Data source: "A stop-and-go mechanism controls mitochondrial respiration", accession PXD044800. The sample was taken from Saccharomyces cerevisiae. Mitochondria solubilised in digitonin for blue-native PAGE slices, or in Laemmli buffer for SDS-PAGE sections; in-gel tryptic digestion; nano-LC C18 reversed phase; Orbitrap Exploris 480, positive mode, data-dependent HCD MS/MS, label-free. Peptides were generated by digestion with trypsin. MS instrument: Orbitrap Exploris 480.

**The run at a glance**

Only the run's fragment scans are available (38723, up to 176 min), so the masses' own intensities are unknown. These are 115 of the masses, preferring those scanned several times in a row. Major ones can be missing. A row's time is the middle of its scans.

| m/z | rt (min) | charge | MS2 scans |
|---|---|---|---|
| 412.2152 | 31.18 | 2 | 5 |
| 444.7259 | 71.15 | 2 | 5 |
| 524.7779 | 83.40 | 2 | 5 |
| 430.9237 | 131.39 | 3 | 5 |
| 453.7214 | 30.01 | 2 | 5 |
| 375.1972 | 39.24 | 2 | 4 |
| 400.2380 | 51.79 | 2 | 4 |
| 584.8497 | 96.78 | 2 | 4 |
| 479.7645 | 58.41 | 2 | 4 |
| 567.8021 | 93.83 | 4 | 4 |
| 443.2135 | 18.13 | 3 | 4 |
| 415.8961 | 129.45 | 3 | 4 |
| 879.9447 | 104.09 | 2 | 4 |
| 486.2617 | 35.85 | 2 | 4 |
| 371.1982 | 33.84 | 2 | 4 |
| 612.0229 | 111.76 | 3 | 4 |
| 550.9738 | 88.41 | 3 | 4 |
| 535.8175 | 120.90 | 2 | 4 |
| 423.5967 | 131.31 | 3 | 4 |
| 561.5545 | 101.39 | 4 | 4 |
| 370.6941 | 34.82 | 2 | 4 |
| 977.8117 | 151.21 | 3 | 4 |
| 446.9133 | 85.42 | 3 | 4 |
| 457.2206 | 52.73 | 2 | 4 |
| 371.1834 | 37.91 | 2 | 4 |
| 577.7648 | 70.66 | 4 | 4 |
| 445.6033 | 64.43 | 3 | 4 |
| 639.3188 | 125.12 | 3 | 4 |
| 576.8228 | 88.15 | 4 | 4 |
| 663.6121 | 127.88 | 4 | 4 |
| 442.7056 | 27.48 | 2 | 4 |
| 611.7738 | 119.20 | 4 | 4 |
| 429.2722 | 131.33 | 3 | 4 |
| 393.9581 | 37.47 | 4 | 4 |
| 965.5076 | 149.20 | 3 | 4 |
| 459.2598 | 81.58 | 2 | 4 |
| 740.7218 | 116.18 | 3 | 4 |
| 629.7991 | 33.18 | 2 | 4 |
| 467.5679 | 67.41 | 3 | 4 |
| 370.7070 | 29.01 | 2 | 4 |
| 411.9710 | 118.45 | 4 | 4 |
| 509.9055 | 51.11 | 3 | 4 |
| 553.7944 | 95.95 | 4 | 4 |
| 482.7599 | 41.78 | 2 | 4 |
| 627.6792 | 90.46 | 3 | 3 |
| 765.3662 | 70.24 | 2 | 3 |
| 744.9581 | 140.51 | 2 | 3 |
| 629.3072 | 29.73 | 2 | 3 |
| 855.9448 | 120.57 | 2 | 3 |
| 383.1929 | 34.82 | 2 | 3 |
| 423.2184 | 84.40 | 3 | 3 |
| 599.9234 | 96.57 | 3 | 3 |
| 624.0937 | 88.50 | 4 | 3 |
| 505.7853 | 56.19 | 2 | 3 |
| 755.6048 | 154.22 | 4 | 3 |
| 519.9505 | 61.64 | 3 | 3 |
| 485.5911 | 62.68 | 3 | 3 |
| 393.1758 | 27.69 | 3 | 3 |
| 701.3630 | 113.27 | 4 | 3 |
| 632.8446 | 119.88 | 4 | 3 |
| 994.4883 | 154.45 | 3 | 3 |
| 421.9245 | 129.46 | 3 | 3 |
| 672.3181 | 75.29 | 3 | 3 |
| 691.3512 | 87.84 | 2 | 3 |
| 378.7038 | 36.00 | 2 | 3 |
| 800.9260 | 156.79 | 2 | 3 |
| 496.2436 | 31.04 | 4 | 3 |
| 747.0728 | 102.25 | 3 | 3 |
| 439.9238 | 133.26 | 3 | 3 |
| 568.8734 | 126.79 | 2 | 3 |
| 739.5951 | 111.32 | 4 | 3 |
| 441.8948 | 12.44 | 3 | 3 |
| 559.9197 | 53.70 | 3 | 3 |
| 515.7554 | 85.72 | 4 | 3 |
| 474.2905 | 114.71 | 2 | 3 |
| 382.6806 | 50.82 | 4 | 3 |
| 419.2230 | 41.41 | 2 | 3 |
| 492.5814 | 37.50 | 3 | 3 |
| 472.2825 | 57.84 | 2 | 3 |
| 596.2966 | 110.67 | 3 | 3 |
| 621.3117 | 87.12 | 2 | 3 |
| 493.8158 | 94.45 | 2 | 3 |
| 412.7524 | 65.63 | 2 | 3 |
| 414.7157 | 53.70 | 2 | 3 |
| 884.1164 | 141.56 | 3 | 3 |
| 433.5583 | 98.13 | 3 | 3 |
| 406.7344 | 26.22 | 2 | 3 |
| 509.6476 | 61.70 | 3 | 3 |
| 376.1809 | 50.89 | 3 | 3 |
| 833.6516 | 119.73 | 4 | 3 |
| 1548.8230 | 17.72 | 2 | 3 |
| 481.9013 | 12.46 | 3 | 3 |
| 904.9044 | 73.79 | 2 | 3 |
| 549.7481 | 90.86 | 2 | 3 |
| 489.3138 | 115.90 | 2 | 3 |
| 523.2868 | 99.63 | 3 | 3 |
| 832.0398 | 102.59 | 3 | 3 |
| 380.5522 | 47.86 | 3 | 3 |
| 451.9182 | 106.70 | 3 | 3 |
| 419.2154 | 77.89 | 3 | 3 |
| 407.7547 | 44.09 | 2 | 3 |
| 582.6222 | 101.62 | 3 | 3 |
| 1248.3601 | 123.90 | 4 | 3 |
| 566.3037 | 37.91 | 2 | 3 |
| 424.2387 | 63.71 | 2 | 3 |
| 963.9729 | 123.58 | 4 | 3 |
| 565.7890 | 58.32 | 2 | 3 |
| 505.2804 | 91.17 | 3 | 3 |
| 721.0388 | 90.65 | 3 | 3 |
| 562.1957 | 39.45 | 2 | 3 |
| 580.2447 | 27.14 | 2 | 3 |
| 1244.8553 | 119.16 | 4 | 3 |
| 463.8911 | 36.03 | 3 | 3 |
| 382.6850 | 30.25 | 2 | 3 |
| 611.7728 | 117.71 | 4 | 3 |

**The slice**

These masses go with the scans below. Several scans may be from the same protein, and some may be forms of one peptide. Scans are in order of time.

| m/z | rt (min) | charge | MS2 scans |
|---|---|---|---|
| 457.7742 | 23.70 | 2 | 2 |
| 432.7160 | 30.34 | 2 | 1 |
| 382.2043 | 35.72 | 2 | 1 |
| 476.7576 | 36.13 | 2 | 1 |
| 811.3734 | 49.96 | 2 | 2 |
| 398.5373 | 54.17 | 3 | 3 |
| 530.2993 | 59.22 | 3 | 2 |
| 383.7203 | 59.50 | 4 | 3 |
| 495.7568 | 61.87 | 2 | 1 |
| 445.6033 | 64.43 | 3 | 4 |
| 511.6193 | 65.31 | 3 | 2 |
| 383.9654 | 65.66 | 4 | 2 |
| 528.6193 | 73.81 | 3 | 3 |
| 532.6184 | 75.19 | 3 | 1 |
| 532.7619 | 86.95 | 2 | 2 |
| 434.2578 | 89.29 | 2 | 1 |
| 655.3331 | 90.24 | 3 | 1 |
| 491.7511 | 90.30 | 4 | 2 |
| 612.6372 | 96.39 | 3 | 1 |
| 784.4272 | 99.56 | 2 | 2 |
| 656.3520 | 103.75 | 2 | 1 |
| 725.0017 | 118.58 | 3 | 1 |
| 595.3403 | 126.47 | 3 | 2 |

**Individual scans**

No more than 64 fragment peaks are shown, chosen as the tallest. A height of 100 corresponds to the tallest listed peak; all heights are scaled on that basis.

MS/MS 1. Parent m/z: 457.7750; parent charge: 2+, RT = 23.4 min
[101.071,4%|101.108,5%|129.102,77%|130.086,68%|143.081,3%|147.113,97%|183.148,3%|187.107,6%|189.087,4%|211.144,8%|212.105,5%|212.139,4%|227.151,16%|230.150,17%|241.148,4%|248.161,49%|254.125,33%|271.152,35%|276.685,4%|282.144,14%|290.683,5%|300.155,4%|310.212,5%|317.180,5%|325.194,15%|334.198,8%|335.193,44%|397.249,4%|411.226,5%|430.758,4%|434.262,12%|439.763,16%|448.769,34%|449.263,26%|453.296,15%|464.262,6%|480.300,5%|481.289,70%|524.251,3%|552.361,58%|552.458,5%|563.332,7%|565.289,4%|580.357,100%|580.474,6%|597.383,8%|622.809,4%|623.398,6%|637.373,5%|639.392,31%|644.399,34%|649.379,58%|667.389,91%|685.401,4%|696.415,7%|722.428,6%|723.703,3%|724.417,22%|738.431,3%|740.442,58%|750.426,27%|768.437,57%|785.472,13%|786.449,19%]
Fragment ions: 147.113 is y1 +K, 248.161 is y2 +T, 335.193 is y3 +S, 434.262 is y4 +V, 644.399 is y6 +PI, 271.152 is b2 +NR, 481.289 is b4 +PI, 241.148 is b4++, 580.357 is b5 +V, 290.683 is b5++, 667.389 is b6 +S, 334.198 is b6++, 768.437 is b7 +T, 129.102 is y1-H2O, 130.086 is y1-NH3, 230.150 is y2-H2O, 317.180 is y3-H2O, 254.125 is b2-NH3, 464.262 is b4-NH3, 563.332 is b5-NH3, 649.379 is b6-H2O, 325.194 is b6-H2O++, 750.426 is b7-H2O, 453.296 is a4, 552.361 is a5, 639.392 is a6, 740.442 is a7, 448.769 is prec-H2O++, 449.263 is prec-NH3++, 183.148 is internal-PI-CO, 187.107 is internal-VS, 189.087 is internal-ST, 211.144 is internal-PI, 310.212 is internal-PIV, 101.108 is imm K
Peptide candidates: {"NRPIVSTK": 0.99}

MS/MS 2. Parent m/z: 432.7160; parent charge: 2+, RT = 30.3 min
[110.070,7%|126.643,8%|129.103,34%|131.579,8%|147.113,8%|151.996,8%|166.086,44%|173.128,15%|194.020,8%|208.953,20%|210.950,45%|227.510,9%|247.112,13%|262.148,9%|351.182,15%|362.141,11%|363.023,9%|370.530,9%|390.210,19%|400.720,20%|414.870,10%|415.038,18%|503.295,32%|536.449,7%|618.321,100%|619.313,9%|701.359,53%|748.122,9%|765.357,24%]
Fragment ions: 262.148 is y2 +SR, 390.210 is y3 +Q, 503.295 is y4 +L, 618.321 is y5 +D, 765.357 is y6 +M[Oxidation], 247.112 is b2 +VM[Oxidation], 362.141 is b3 +D, 701.359 is y6-CH4SO, 400.720 is prec-CH4SO++
Peptide candidates: {"VM[Oxidation]DLQSR": 0.99}

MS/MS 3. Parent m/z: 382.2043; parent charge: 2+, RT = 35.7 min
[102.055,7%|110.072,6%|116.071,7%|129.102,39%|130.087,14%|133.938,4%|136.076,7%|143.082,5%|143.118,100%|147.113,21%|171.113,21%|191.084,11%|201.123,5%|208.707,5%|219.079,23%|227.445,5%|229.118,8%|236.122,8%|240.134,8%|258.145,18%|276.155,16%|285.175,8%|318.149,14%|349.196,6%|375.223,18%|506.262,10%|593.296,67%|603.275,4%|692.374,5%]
Fragment ions: 147.113 is y1 +K, 276.155 is y2 +E, 375.223 is y3 +V, 506.262 is y4 +M, 593.296 is y5 +S, 171.113 is b2 +AV, 258.145 is b3 +S, 129.102 is y1-H2O, 130.087 is y1-NH3, 240.134 is b3-H2O, 143.118 is a2, 191.084 is internal-SM-CO, 201.123 is internal-VE-CO, 219.079 is internal-SM, 229.118 is internal-VE, 318.149 is internal-VSM, 102.055 is imm E
Peptide candidates: {"AVSMVEK": 0.99}

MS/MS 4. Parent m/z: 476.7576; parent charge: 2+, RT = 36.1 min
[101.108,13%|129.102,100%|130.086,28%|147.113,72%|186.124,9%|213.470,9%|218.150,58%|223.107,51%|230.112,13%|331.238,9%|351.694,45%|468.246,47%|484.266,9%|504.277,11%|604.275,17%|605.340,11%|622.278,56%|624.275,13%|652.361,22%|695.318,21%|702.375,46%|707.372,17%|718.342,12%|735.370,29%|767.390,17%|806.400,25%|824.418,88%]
Fragment ions: 147.113 is y1 +K, 218.150 is y2 +A, 331.238 is y3 +I, 652.361 is y6 +SSF, 767.390 is y7 +D, 824.418 is y8 +G, 186.124 is b2 +KG, 622.278 is b6, 735.370 is b7 +I, 806.400 is b8 +A, 129.102 is y1-H2O, 130.086 is y1-NH3, 604.275 is b6-H2O, 718.342 is b7-NH3, 101.108 is a1, 707.372 is a7, 468.246 is prec-NH3++
Peptide candidates: {"KGDSSFIAK": 0.99}

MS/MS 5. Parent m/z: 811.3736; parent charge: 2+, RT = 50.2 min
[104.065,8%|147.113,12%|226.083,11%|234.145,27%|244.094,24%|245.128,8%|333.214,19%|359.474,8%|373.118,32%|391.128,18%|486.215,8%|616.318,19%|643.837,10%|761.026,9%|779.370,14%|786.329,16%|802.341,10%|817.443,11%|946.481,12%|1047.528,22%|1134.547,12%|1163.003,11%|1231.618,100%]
Fragment ions: 147.113 is y1 +K, 234.145 is y2 +S, 333.214 is y3 +V, 817.443 is y7, 946.481 is y8 +E, 1047.528 is y9 +T, 1231.618 is y11 +PS, 616.318 is y11++, 244.094 is b2 +EN, 391.128 is b3 +M[Oxidation], 226.083 is b2-H2O, 373.118 is b3-H2O, 779.370 is prec-CH4SO++
Peptide candidates: {"ENM[Oxidation]PSTEQQDIVSK": 0.99}

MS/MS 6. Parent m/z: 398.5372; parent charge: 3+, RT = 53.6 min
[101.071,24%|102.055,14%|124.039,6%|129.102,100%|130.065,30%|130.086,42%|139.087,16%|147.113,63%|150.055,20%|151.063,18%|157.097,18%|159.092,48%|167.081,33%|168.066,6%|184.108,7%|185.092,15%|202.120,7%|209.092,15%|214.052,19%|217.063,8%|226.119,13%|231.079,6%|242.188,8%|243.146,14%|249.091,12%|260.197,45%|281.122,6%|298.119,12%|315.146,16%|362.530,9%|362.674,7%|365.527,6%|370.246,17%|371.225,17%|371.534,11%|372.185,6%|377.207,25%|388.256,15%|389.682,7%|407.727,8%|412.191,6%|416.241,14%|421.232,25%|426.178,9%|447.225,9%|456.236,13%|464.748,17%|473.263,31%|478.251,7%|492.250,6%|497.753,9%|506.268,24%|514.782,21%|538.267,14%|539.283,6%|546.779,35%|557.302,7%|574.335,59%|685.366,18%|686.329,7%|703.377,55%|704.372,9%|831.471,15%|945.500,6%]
Fragment ions: 147.113 is y1 +K, 260.197 is y2 +L, 388.256 is y3 +Q, 574.335 is y4 +W, 703.377 is y5 +E, 831.471 is y6 +K, 416.241 is y6++, 473.263 is y7++ +N, 546.779 is y8++ +M[Oxidation], 249.091 is b2 +TM[Oxidation], 129.102 is y1-H2O, 130.086 is y1-NH3, 242.188 is y2-H2O, 370.246 is y3-H2O, 371.225 is y3-NH3, 557.302 is y4-NH3, 685.366 is y5-H2O, 407.727 is y6-NH3++, 464.748 is y7-NH3++, 514.782 is y8-CH4SO++, 538.267 is y8-NH3++, 185.092 is b2-CH4SO, 231.079 is b2-H2O, 377.207 is prec-CH4SO+++, 243.146 is internal-NK, 315.146 is internal-WQ, 372.185 is internal-NKE, 101.071 is imm Q, 102.055 is imm E, 159.092 is imm W
Peptide candidates: {"TM[Oxidation]NKEWQLK": 0.99}

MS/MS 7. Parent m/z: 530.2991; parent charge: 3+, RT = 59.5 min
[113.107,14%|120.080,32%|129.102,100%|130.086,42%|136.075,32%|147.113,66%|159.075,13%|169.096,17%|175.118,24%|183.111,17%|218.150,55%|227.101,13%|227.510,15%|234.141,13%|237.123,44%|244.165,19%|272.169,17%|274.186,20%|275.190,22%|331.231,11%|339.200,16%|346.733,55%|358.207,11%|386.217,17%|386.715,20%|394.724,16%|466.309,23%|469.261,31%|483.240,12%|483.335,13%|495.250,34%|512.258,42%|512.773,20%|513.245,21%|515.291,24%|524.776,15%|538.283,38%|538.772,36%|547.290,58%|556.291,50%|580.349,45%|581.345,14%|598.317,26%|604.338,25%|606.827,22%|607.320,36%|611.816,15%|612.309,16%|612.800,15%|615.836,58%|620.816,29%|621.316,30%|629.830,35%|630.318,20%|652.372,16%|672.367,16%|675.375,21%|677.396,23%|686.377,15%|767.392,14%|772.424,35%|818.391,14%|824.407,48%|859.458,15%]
Against scan 4, the neutral mass is about 636.37 Da heavier. The peaks in common include that scan's y1, y2, y3, y6, y7 and y8.
Fragment ions: 147.113 is y1 +K, 218.150 is y2 +A, 331.231 is y3 +I, 652.372 is y6 +SSF, 767.392 is y7 +D, 824.407 is y8 +G, 466.309 is b4, 580.349 is b5 +N, 469.261 is b8++ +K[Carbamidomethyl]GD, 512.773 is b9++ +S, 556.291 is b10++ +S, 629.830 is b11++ +F, 686.377 is b12++ +I, 129.102 is y1-H2O, 130.086 is y1-NH3, 547.290 is b10-H2O++, 620.816 is b11-H2O++, 621.316 is b11-NH3++, 120.080 is imm F
Peptide candidates: {"RPVLNK[Carbamidomethyl]GDSSFIAK": 0.75, "something else": 0.25}

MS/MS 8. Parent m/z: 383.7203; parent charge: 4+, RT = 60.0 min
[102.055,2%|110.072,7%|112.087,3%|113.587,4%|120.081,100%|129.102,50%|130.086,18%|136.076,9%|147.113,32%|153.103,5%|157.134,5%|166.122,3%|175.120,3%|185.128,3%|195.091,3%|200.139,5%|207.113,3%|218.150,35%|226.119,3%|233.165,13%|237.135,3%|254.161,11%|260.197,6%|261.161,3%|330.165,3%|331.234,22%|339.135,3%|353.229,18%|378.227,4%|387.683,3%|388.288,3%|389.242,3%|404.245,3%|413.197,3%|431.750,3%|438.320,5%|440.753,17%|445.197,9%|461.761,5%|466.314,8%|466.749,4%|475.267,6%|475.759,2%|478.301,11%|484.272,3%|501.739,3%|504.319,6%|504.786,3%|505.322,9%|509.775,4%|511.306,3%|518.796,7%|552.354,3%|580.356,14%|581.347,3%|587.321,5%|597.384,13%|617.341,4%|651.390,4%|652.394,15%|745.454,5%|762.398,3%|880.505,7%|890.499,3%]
Compared with scan 4, this peptide measures about 579.35 Da heavier. The peaks in common include scan 4's y1, y2 and y3.
Fragment ions: 147.113 is y1 +K, 218.150 is y2 +A, 331.234 is y3 +I, 166.122 is y3++, 478.301 is y4 +F, 254.161 is b2 +RP, 353.229 is b3 +V, 466.314 is b4 +L, 580.356 is b5 +N, 880.505 is b8 +KGD, 440.753 is b8++, 484.272 is b9++ +S, 129.102 is y1-H2O, 130.086 is y1-NH3, 200.139 is y2-H2O, 237.135 is b2-NH3, 431.750 is b8-H2O++, 475.267 is b9-H2O++, 475.759 is b9-NH3++, 438.320 is a4, 157.134 is internal-IA-CO, 185.128 is internal-IA, 233.165 is internal-FI-CO, 261.161 is internal-FI, 552.354 is internal-PVLNK, 112.087 is imm R-NH3, 120.081 is imm F
Peptide candidates: {"RPVLNKGDSSFIAK": 0.99}

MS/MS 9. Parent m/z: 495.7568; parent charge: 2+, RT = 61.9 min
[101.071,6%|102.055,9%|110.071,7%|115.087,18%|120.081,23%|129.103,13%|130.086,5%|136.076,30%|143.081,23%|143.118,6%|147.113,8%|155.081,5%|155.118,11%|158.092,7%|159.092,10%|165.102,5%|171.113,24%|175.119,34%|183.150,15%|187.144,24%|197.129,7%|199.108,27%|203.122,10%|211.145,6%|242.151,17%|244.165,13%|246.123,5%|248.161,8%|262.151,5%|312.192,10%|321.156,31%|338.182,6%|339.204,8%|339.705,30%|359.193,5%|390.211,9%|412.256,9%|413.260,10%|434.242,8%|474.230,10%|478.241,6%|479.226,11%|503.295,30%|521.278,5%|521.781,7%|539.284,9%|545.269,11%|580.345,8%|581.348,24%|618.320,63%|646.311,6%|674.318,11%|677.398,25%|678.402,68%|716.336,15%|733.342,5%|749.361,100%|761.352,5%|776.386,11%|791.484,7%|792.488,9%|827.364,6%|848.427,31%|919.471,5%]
Against scan 2, this peptide measures about 126.08 Da heavier. The peaks in common include scan 2's y2, y3, y4 and y5.
Fragment ions: 175.119 is y1 +R, 262.151 is y2 +S, 390.211 is y3 +Q, 503.295 is y4 +L, 618.320 is y5 +D, 749.361 is y6 +M, 848.427 is y7 +V, 919.471 is y8 +A, 143.081 is b2 +AA, 242.151 is b3 +V, 158.092 is y1-NH3, 115.087 is a2, 101.071 is imm Q
Peptide candidates: {"AAVMDLQSR": 0.99}

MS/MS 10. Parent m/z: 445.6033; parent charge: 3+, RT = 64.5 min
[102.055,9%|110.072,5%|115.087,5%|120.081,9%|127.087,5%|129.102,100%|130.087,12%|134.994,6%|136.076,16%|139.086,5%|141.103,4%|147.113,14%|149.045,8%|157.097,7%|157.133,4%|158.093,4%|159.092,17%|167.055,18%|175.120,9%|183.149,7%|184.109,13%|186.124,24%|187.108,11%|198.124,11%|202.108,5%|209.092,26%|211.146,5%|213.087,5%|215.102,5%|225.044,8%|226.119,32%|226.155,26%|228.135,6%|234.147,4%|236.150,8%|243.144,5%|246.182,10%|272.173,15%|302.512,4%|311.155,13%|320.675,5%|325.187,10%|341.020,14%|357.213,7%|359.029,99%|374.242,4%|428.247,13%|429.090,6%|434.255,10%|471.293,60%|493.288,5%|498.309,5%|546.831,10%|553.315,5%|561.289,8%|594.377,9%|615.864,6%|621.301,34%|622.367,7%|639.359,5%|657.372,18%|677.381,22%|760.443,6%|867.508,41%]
Fragment ions: 147.113 is y1 +K, 246.182 is y2 +V, 374.242 is y3 +Q, 471.293 is y4 +P, 236.150 is y4++, 657.372 is y5 +W, 867.508 is y7 +PL, 434.255 is y7++, 498.309 is y8++ +K, 546.831 is y9++ +P, 243.144 is b2 +NK, 129.102 is y1-H2O, 130.087 is y1-NH3, 357.213 is y3-NH3, 320.675 is y5-NH3++, 226.119 is b2-NH3, 325.187 is internal-PQV, 159.092 is imm W
Peptide candidates: {"NKPKPLWPQVK": 0.99}

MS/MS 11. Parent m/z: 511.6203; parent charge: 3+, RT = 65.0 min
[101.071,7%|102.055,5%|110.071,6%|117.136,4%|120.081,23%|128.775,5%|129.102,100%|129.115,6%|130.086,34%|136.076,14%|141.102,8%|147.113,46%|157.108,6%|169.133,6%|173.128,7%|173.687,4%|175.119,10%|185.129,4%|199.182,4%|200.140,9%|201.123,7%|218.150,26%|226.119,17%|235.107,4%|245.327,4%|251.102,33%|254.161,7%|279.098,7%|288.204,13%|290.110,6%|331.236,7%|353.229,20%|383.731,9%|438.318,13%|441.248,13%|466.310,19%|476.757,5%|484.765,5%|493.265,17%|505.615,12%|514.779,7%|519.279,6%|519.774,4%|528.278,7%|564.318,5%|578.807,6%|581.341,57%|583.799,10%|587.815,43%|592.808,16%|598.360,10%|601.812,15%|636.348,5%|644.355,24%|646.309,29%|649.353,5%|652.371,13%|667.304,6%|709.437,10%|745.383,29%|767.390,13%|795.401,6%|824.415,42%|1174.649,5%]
Against scan 8, this peptide measures about 0.99 Da heavier. The peaks in common include scan 8's b2, b3, b4, y1, y2 and y3. Moved by the same mass, divided by the ion's charge: scan 8's b5 to 581.341, b8++ to 441.248, b9++ to 484.765.
Fragment ions: 147.113 is y1 +K, 218.150 is y2 +A, 331.236 is y3 +I, 652.371 is y6 +SSF, 767.390 is y7 +D, 824.415 is y8 +G, 476.757 is y9++ +K, 254.161 is b2 +RP, 353.229 is b3 +V, 466.310 is b4 +L, 581.341 is b5 +N[Deamidated], 709.437 is b6 +K, 383.731 is b7++ +G, 441.248 is b8++ +D, 484.765 is b9++ +S, 528.278 is b10++ +S, 601.812 is b11++ +F, 129.102 is y1-H2O, 130.086 is y1-NH3, 200.140 is y2-H2O, 201.123 is y2-NH3, 564.318 is b5-NH3, 519.279 is b10-H2O++, 592.808 is b11-H2O++, 649.353 is b12-H2O++, 129.115 is a1, 438.318 is a4, 505.615 is prec-H2O+++, 185.129 is internal-IA, 235.107 is internal-SF, 120.081 is imm F
Peptide candidates: {"RPVLN[Deamidated]KGDSSFIAK": 0.99}

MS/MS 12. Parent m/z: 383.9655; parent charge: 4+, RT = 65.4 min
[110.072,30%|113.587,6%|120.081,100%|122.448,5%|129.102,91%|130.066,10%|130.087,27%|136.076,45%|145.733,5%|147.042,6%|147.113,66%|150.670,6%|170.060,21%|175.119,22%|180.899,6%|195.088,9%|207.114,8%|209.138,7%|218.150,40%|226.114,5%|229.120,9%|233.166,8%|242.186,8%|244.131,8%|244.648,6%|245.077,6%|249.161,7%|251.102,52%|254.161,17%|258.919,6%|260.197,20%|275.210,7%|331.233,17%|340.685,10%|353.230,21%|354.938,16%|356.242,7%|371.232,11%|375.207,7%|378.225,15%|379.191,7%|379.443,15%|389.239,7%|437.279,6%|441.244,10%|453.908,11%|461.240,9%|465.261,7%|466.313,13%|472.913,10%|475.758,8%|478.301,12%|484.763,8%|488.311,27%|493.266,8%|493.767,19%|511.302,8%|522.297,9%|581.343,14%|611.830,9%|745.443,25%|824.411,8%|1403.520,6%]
Same neutral mass as scan 11, at another charge and at about the same time. The peaks in common include that scan's b4, b5, b8++, b9++, y1, y2, y3 and y8.
Fragment ions: 147.113 is y1 +K, 218.150 is y2 +A, 331.233 is y3 +I, 478.301 is y4 +F, 824.411 is y8, 254.161 is b2 +RP, 353.230 is b3 +V, 466.313 is b4 +L, 581.343 is b5 +N[Deamidated], 441.244 is b8++ +KGD, 484.763 is b9++ +S, 129.102 is y1-H2O, 130.087 is y1-NH3, 475.758 is b9-H2O++, 120.081 is imm F
Peptide candidates: {"RPVLN[Deamidated]KGDSSFIAK": 0.99}

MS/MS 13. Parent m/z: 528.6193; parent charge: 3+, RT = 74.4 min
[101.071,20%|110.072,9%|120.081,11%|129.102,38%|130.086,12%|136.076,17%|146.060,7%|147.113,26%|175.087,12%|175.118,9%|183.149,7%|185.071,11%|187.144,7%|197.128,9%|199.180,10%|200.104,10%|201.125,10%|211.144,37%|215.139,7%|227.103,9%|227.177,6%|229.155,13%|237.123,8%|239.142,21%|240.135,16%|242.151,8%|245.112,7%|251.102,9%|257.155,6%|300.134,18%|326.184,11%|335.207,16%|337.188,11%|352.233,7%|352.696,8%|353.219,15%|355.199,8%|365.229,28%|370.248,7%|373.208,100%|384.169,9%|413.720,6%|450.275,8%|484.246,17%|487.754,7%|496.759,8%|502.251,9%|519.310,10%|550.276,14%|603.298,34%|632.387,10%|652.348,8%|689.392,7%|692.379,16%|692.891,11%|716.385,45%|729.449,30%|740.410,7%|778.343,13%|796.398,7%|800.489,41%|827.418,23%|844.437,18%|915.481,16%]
Fragment ions: 147.113 is y1 +K, 373.208 is y3 +PE, 502.251 is y4 +E, 603.298 is y5 +T, 716.385 is y6 +L, 844.437 is y7 +Q, 915.481 is y8 +A, 370.248 is b3 +QKL, 740.410 is b6 +PW[Oxidation]A, 129.102 is y1-H2O, 130.086 is y1-NH3, 355.199 is y3-H2O, 484.246 is y4-H2O, 827.418 is y7-NH3, 413.720 is y7-H2O++, 550.276 is y9-H2O++, 240.135 is b2-NH3, 352.233 is b3-H2O, 353.219 is b3-NH3, 450.275 is b4-NH3, 652.348 is b5-NH3, 326.184 is b5-H2O++, 101.071 is a1, 183.149 is internal-LP-CO, 187.144 is internal-LT-CO, 197.128 is internal-LT-H2O, 200.104 is internal-AQ, 211.144 is internal-LP, 215.139 is internal-LT, 227.103 is internal-EP, 242.151 is internal-QL, 300.134 is internal-PW[Oxidation]
Peptide candidates: {"QKLPW[Oxidation]AQLTEPEK": 0.70, "something else": 0.30}

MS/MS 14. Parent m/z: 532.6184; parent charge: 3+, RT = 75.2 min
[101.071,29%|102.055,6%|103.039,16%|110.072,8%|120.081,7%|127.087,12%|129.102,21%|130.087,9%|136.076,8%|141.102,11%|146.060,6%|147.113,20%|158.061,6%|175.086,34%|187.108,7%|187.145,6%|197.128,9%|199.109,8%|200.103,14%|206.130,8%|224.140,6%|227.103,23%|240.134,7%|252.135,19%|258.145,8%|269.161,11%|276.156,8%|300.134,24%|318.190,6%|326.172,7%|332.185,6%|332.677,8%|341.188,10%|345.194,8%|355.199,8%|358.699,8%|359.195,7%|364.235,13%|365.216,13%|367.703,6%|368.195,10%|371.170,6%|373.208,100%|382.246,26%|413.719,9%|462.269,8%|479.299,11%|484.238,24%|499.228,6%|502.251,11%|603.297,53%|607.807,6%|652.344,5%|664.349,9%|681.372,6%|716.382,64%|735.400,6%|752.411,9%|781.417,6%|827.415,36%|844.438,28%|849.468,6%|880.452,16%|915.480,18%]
Fragment ions: 147.113 is y1 +K, 276.156 is y2 +E, 373.208 is y3 +P, 187.108 is y3++, 502.251 is y4 +E, 603.297 is y5 +T, 716.382 is y6 +L, 358.699 is y6++, 844.438 is y7 +Q, 915.480 is y8 +A, 681.372 is b5, 341.188 is b5++, 752.411 is b6 +A, 129.102 is y1-H2O, 130.087 is y1-NH3, 258.145 is y2-H2O, 355.199 is y3-H2O, 484.238 is y4-H2O, 827.415 is y7-NH3, 413.719 is y7-H2O++, 664.349 is b5-NH3, 332.185 is b5-H2O++, 332.677 is b5-NH3++, 367.703 is b6-H2O++, 368.195 is b6-NH3++, 652.344 is b11-NH3++, 199.109 is internal-EP-CO, 200.103 is internal-AQ, 227.103 is internal-EP, 101.071 is imm Q, 102.055 is imm E
Peptide candidates: {"[Formyl]-QKLPWAQLTEPEK": 0.45, "QK[Formyl]LPWAQLTEPEK": 0.25, "something else": 0.30}
These differ only in where the modification sits.

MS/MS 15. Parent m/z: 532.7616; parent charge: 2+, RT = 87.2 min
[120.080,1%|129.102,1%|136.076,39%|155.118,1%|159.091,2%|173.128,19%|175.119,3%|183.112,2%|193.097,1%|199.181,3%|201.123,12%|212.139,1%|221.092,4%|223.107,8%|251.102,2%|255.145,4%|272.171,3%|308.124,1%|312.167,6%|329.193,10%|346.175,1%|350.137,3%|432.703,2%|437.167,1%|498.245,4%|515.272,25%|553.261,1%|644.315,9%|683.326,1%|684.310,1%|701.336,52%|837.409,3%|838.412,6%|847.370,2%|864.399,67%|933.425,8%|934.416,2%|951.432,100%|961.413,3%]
Fragment ions: 175.119 is y1 +R, 272.171 is y2 +P, 329.193 is y3 +G, 515.272 is y4 +W, 644.315 is y5 +E, 701.336 is y6 +G, 864.399 is y7 +Y, 432.703 is y7++, 951.432 is y8 +S, 201.123 is b2 +IS, 255.145 is y2-NH3, 312.167 is y3-NH3, 498.245 is y4-NH3, 683.326 is y6-H2O, 684.310 is y6-NH3, 847.370 is y7-NH3, 933.425 is y8-H2O, 183.112 is b2-H2O, 346.175 is b3-H2O, 173.128 is a2, 193.097 is internal-YG-CO, 221.092 is internal-YG, 223.107 is internal-SY-CO, 251.102 is internal-SY, 308.124 is internal-SYG, 350.137 is internal-YGE, 437.167 is internal-SYGE, 136.076 is imm Y, 159.091 is imm W
Peptide candidates: {"ISYGEWGPR": 0.99}

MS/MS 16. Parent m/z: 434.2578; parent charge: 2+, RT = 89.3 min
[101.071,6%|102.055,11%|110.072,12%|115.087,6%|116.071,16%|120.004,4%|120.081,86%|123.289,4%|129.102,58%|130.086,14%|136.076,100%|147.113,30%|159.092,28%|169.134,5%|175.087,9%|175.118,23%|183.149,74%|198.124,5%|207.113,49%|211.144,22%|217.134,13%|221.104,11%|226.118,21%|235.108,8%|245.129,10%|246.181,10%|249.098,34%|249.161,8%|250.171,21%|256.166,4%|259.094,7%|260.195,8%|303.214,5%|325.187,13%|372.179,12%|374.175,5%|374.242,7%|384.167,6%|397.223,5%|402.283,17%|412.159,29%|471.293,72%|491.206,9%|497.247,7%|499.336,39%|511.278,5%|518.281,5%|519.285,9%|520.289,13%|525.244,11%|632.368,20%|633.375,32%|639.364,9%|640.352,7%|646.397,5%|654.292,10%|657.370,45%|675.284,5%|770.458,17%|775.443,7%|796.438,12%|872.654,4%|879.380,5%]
Compared with scan 10, this peptide measures about 467.29 Da lighter. Shared peaks include scan 10's y1, y2, y3, y4 and y5.
Fragment ions: 147.113 is y1 +K, 246.181 is y2 +V, 374.242 is y3 +Q, 471.293 is y4 +P, 657.370 is y5 +W, 770.458 is y6 +L, 211.144 is b2 +PL, 397.223 is b3 +W, 129.102 is y1-H2O, 130.086 is y1-NH3, 640.352 is y5-NH3, 183.149 is a2, 325.187 is internal-PQV, 101.071 is imm Q, 159.092 is imm W
Peptide candidates: {"PLWPQVK": 0.99}

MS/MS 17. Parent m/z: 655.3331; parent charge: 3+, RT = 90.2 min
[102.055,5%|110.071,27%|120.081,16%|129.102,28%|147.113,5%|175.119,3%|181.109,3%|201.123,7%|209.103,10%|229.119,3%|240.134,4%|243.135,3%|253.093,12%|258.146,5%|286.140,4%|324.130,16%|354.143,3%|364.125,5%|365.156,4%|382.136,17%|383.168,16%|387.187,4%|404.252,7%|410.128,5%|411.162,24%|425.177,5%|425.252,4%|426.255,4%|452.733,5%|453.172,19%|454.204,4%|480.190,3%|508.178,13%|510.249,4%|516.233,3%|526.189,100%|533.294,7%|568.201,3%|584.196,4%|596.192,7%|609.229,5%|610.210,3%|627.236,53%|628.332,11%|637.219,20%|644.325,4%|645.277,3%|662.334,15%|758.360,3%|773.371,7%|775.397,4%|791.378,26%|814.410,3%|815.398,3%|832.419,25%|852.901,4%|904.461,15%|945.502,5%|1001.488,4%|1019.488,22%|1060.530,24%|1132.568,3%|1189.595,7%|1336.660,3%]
Fragment ions: 147.113 is y1 +K, 404.252 is y3 +KE, 533.294 is y4 +E, 662.334 is y5 +E, 791.378 is y6 +E, 904.461 is y7 +L, 452.733 is y7++, 1019.488 is y8 +D, 510.249 is y8++, 1132.568 is y9 +L, 1189.595 is y10 +G, 1336.660 is y11 +F, 628.332 is b5, 775.397 is b6 +F, 832.419 is b7 +G, 945.502 is b8 +L, 1060.530 is b9 +D, 129.102 is y1-H2O, 258.146 is y2-H2O, 644.325 is y5-H2O, 773.371 is y6-H2O, 387.187 is y6-H2O++, 852.901 is y14-H2O++, 814.410 is b7-H2O, 815.398 is b7-NH3, 286.140 is internal-GLD, 516.233 is internal-EEEK, 102.055 is imm E, 120.081 is imm F
Peptide candidates: {"KIQEEFGLDLEEEKEK": 0.99}

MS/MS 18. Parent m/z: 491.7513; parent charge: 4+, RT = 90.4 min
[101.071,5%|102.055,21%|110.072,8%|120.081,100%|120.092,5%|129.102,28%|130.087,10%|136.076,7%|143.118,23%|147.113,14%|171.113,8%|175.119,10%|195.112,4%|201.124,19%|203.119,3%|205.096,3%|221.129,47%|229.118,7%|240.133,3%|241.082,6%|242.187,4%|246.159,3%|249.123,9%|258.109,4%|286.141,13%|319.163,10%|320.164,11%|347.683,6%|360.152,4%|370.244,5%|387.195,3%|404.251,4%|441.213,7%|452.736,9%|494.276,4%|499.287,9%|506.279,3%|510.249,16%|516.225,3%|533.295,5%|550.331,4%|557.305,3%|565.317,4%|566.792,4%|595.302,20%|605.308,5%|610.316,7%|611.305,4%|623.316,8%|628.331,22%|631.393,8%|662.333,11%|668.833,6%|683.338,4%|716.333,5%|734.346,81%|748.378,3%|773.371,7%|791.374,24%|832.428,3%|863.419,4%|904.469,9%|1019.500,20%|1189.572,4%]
The same neutral mass as scan 17, in a different charge state and at about the same time. Shared peaks include scan 17's y3, y4, y5, y6, y7, y7++, y8 and y8++.
Fragment ions: 147.113 is y1 +K, 404.251 is y3 +KE, 533.295 is y4 +E, 662.333 is y5 +E, 791.374 is y6 +E, 904.469 is y7 +L, 452.736 is y7++, 1019.500 is y8 +D, 510.249 is y8++, 566.792 is y9++ +L, 595.302 is y10++ +G, 668.833 is y11++ +F, 242.187 is b2 +KI, 370.244 is b3 +Q, 499.287 is b4 +E, 628.331 is b5 +E, 832.428 is b7 +FG, 129.102 is y1-H2O, 130.087 is y1-NH3, 773.371 is y6-H2O, 387.195 is y6-H2O++, 610.316 is b5-H2O, 611.305 is b5-NH3, 143.118 is internal-GL-CO, 171.113 is internal-GL, 201.124 is internal-LD-CO, 205.096 is internal-FG, 229.118 is internal-LD, 258.109 is internal-QE, 286.141 is internal-GLD, 101.071 is imm Q, 102.055 is imm E, 120.081 is imm F
Peptide candidates: {"KIQEEFGLDLEEEKEK": 0.99}

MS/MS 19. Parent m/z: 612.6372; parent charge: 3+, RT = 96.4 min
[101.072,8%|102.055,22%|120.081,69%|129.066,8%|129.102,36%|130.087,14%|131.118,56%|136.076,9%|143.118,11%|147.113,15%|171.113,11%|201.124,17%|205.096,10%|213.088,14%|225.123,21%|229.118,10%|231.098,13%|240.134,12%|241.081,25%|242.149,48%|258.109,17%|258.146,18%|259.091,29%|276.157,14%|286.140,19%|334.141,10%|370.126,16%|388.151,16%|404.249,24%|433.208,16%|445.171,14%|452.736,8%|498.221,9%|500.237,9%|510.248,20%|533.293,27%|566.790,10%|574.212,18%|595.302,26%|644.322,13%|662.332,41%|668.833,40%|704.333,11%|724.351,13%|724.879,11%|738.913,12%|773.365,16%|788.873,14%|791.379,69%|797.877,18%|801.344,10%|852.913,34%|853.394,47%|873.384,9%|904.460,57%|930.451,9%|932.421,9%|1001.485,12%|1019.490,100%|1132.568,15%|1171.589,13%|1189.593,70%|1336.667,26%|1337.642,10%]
Relative to scan 18, the neutral mass is about 128.09 Da lighter. The peaks in common include scan 18's y6, y7, y7++, y8, y8++, y9++, y10++ and y11++. Moved by the same mass: scan 18's b5 to 500.237 (b4 here), b7 to 704.333 (b6 here).
Fragment ions: 147.113 is y1 +K, 276.157 is y2 +E, 404.249 is y3 +K, 533.293 is y4 +E, 662.332 is y5 +E, 791.379 is y6 +E, 904.460 is y7 +L, 452.736 is y7++, 1019.490 is y8 +D, 510.248 is y8++, 1132.568 is y9 +L, 566.790 is y9++, 1189.593 is y10 +G, 595.302 is y10++, 1336.667 is y11 +F, 668.833 is y11++, 797.877 is y13++ +EE, 242.149 is b2 +IQ, 500.237 is b4 +EE, 704.333 is b6 +FG, 129.102 is y1-H2O, 130.087 is y1-NH3, 258.146 is y2-H2O, 644.322 is y5-H2O, 773.365 is y6-H2O, 1001.485 is y8-H2O, 1171.589 is y10-H2O, 724.351 is y12-H2O++, 788.873 is y13-H2O++, 852.913 is y14-H2O++, 853.394 is y14-NH3++, 225.123 is b2-NH3, 143.118 is internal-GL-CO, 171.113 is internal-GL, 201.124 is internal-LD-CO, 205.096 is internal-FG, 229.118 is internal-LD, 231.098 is internal-EE-CO, 241.081 is internal-EE-H2O, 258.109 is internal-QE, 259.091 is internal-EE, 286.140 is internal-GLD, 334.141 is internal-EFG, 433.208 is internal-FGLD, 101.072 is imm Q, 102.055 is imm E, 120.081 is imm F
Peptide candidates: {"IQEEFGLDLEEEKEK": 0.99}

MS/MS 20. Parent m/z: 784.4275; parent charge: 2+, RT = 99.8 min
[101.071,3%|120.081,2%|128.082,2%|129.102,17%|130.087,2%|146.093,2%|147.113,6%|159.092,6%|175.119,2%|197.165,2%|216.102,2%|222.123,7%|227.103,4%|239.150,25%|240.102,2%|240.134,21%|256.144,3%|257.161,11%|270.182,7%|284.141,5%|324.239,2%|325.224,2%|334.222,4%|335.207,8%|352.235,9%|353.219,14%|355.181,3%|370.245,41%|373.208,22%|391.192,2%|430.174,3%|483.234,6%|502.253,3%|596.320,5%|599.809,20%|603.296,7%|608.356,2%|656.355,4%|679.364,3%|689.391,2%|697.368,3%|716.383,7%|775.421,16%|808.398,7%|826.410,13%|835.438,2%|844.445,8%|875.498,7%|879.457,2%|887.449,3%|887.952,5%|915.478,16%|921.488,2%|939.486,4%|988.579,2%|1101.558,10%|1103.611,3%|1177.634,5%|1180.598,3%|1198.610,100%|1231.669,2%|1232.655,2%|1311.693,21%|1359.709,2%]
Fragment ions: 147.113 is y1 +K, 373.208 is y3 +PE, 502.253 is y4 +E, 603.296 is y5 +T, 716.383 is y6 +L, 844.445 is y7 +Q, 915.478 is y8 +A, 1101.558 is y9 +W, 1198.610 is y10 +P, 599.809 is y10++, 1311.693 is y11 +L, 656.355 is y11++, 257.161 is b2 +QK, 370.245 is b3 +L, 129.102 is y1-H2O, 130.087 is y1-NH3, 1180.598 is y10-H2O, 239.150 is b2-H2O, 240.134 is b2-NH3, 352.235 is b3-H2O, 353.219 is b3-NH3, 835.438 is b7-NH3, 1177.634 is b10-H2O, 101.071 is a1, 775.421 is prec-H2O++, 227.103 is internal-EP, 256.144 is internal-PW-CO, 284.141 is internal-PW, 483.234 is internal-PWAQ, 596.320 is internal-PWAQL, 697.368 is internal-PWAQLT, 159.092 is imm W
Peptide candidates: {"QKLPWAQLTEPEK": 0.99}

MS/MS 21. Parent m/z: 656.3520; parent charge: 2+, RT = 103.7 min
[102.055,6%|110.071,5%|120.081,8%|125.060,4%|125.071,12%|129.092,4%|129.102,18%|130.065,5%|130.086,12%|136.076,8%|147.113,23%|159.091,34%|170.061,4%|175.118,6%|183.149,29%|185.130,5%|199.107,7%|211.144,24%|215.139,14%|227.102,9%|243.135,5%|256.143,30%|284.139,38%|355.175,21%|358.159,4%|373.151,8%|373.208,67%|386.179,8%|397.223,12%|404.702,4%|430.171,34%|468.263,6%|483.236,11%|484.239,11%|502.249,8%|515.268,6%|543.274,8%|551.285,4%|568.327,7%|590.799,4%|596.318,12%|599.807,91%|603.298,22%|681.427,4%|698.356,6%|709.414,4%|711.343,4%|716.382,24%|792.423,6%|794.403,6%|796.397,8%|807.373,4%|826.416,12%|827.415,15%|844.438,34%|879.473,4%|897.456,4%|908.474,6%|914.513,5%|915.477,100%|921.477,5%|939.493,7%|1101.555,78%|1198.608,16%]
Against scan 20, the neutral mass is about 256.15 Da lighter. Shared peaks include scan 20's y4, y5, y6, y7, y8, y9, y10 and y10++.
Fragment ions: 147.113 is y1 +K, 373.208 is y3 +PE, 502.249 is y4 +E, 603.298 is y5 +T, 716.382 is y6 +L, 844.438 is y7 +Q, 915.477 is y8 +A, 1101.555 is y9 +W, 551.285 is y9++, 1198.608 is y10 +P, 599.807 is y10++, 211.144 is b2 +LP, 397.223 is b3 +W, 468.263 is b4 +A, 596.318 is b5 +Q, 939.493 is b8 +LTE, 129.102 is y1-H2O, 130.086 is y1-NH3, 484.239 is y4-H2O, 827.415 is y7-NH3, 590.799 is y10-H2O++, 921.477 is b8-H2O, 183.149 is a2, 568.327 is a5, 199.107 is internal-EP-CO, 215.139 is internal-LT, 227.102 is internal-EP, 256.143 is internal-PW-CO, 284.139 is internal-PW, 355.175 is internal-PWA, 386.179 is internal-WAQ, 483.236 is internal-PWAQ, 102.055 is imm E, 159.091 is imm W
Peptide candidates: {"LPWAQLTEPEK": 0.99}

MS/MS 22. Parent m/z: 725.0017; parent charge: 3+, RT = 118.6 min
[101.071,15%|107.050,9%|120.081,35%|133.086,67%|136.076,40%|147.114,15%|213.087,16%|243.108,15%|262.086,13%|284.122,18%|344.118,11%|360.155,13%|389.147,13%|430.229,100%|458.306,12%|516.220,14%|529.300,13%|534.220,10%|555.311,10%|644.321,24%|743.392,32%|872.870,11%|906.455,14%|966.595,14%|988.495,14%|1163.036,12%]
Fragment ions: 147.114 is y1 +K, 430.229 is y4 +PGE, 529.300 is y5 +V, 644.321 is y6 +D, 743.392 is y7 +V, 906.455 is y8 +Y, 243.108 is b2 +QN, 389.147 is b3-NH3, 516.220 is b4-H2O, 101.071 is a1, 213.087 is internal-PD, 262.086 is internal-NM[Oxidation], 284.122 is internal-PGE, 360.155 is internal-PDF, 120.081 is imm F, 136.076 is imm Y
Peptide candidates: {"QNYQPDFINM[Oxidation]YVDVPGEK": 0.90}

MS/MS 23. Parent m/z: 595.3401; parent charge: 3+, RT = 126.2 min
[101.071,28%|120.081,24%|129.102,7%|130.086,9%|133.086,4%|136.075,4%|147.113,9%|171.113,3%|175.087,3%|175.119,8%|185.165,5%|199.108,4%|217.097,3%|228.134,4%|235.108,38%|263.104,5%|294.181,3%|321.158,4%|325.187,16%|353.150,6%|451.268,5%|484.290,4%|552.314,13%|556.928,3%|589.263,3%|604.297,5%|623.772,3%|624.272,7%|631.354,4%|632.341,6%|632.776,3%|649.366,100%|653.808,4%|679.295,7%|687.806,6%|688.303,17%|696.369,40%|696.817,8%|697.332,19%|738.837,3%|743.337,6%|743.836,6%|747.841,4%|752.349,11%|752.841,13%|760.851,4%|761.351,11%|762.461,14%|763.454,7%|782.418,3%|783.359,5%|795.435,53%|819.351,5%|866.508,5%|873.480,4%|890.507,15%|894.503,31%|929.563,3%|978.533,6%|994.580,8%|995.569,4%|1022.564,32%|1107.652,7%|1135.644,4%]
Fragment ions: -
Peptide candidates: none found

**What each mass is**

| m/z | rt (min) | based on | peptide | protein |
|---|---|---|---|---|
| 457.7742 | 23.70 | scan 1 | NRPIVSTK | TIM21 |
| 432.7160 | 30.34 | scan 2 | VM[Oxidation]DLQSR | COX5A |
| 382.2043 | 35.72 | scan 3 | AVSMVEK | TIM21 |
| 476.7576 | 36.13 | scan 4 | KGDSSFIAK | COX5A |
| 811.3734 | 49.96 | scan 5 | ENM[Oxidation]PSTEQQDIVSK | COX5A |
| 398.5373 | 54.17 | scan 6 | TM[Oxidation]NKEWQLK | COX5A |
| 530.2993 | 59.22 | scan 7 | RPVLNK[Carbamidomethyl]GDSSFIAK (uncertain) | COX5A, if the peptide is right |
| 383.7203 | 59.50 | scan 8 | RPVLNKGDSSFIAK | COX5A |
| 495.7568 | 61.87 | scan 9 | AAVMDLQSR | COX5A |
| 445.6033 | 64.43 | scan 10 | NKPKPLWPQVK | TIM21 |
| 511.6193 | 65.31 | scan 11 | RPVLN[Deamidated]KGDSSFIAK | COX5A |
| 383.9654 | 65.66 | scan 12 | RPVLN[Deamidated]KGDSSFIAK | COX5A |
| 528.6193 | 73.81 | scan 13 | QKLPW[Oxidation]AQLTEPEK (uncertain) | COX5A, if the peptide is right |
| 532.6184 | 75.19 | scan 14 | [Formyl]-QKLPWAQLTEPEK (only a guess) | COX5A, if the peptide is right |
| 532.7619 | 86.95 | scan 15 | ISYGEWGPR | COX5A (or a close relative) |
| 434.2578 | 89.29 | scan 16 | PLWPQVK | TIM21 |
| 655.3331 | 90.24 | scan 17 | KIQEEFGLDLEEEKEK | PET100 |
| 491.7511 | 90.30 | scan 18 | KIQEEFGLDLEEEKEK | PET100 |
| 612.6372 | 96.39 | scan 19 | IQEEFGLDLEEEKEK | PET100 |
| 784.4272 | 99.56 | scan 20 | QKLPWAQLTEPEK | COX5A |
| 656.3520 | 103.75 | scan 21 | LPWAQLTEPEK | COX5A |
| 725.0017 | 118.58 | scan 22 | QNYQPDFINM[Oxidation]YVDVPGEK | TIM21 |
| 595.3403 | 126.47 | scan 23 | unknown | - |

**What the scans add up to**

- Scans 1, 3, 10, 16 and 22: 5 peptides of Mitochondrial import inner membrane translocase subunit TIM21 (TIM21, P53220). These scans cover residues 59-69, 112-118, 153-160 and 194-211 of its 239 residues.
- Scans 2, 4, 5, 6, 8, 9, 11, 12, 15, 20 and 21: 9 peptides of Cytochrome c oxidase subunit 5A, mitochondrial (COX5A, P00424). These scans cover residues 29-37, 39-52, 57-69, 75-97 and 123-131 of its 153 residues. 1 of the peptides could also come from a close relative. Scans 7, 13 and 14 may belong here too.
- Scans 17, 18 and 19: 2 peptides of Protein PET100, mitochondrial (PET100, P38958). These scans cover residues 86-101 of its 111 residues.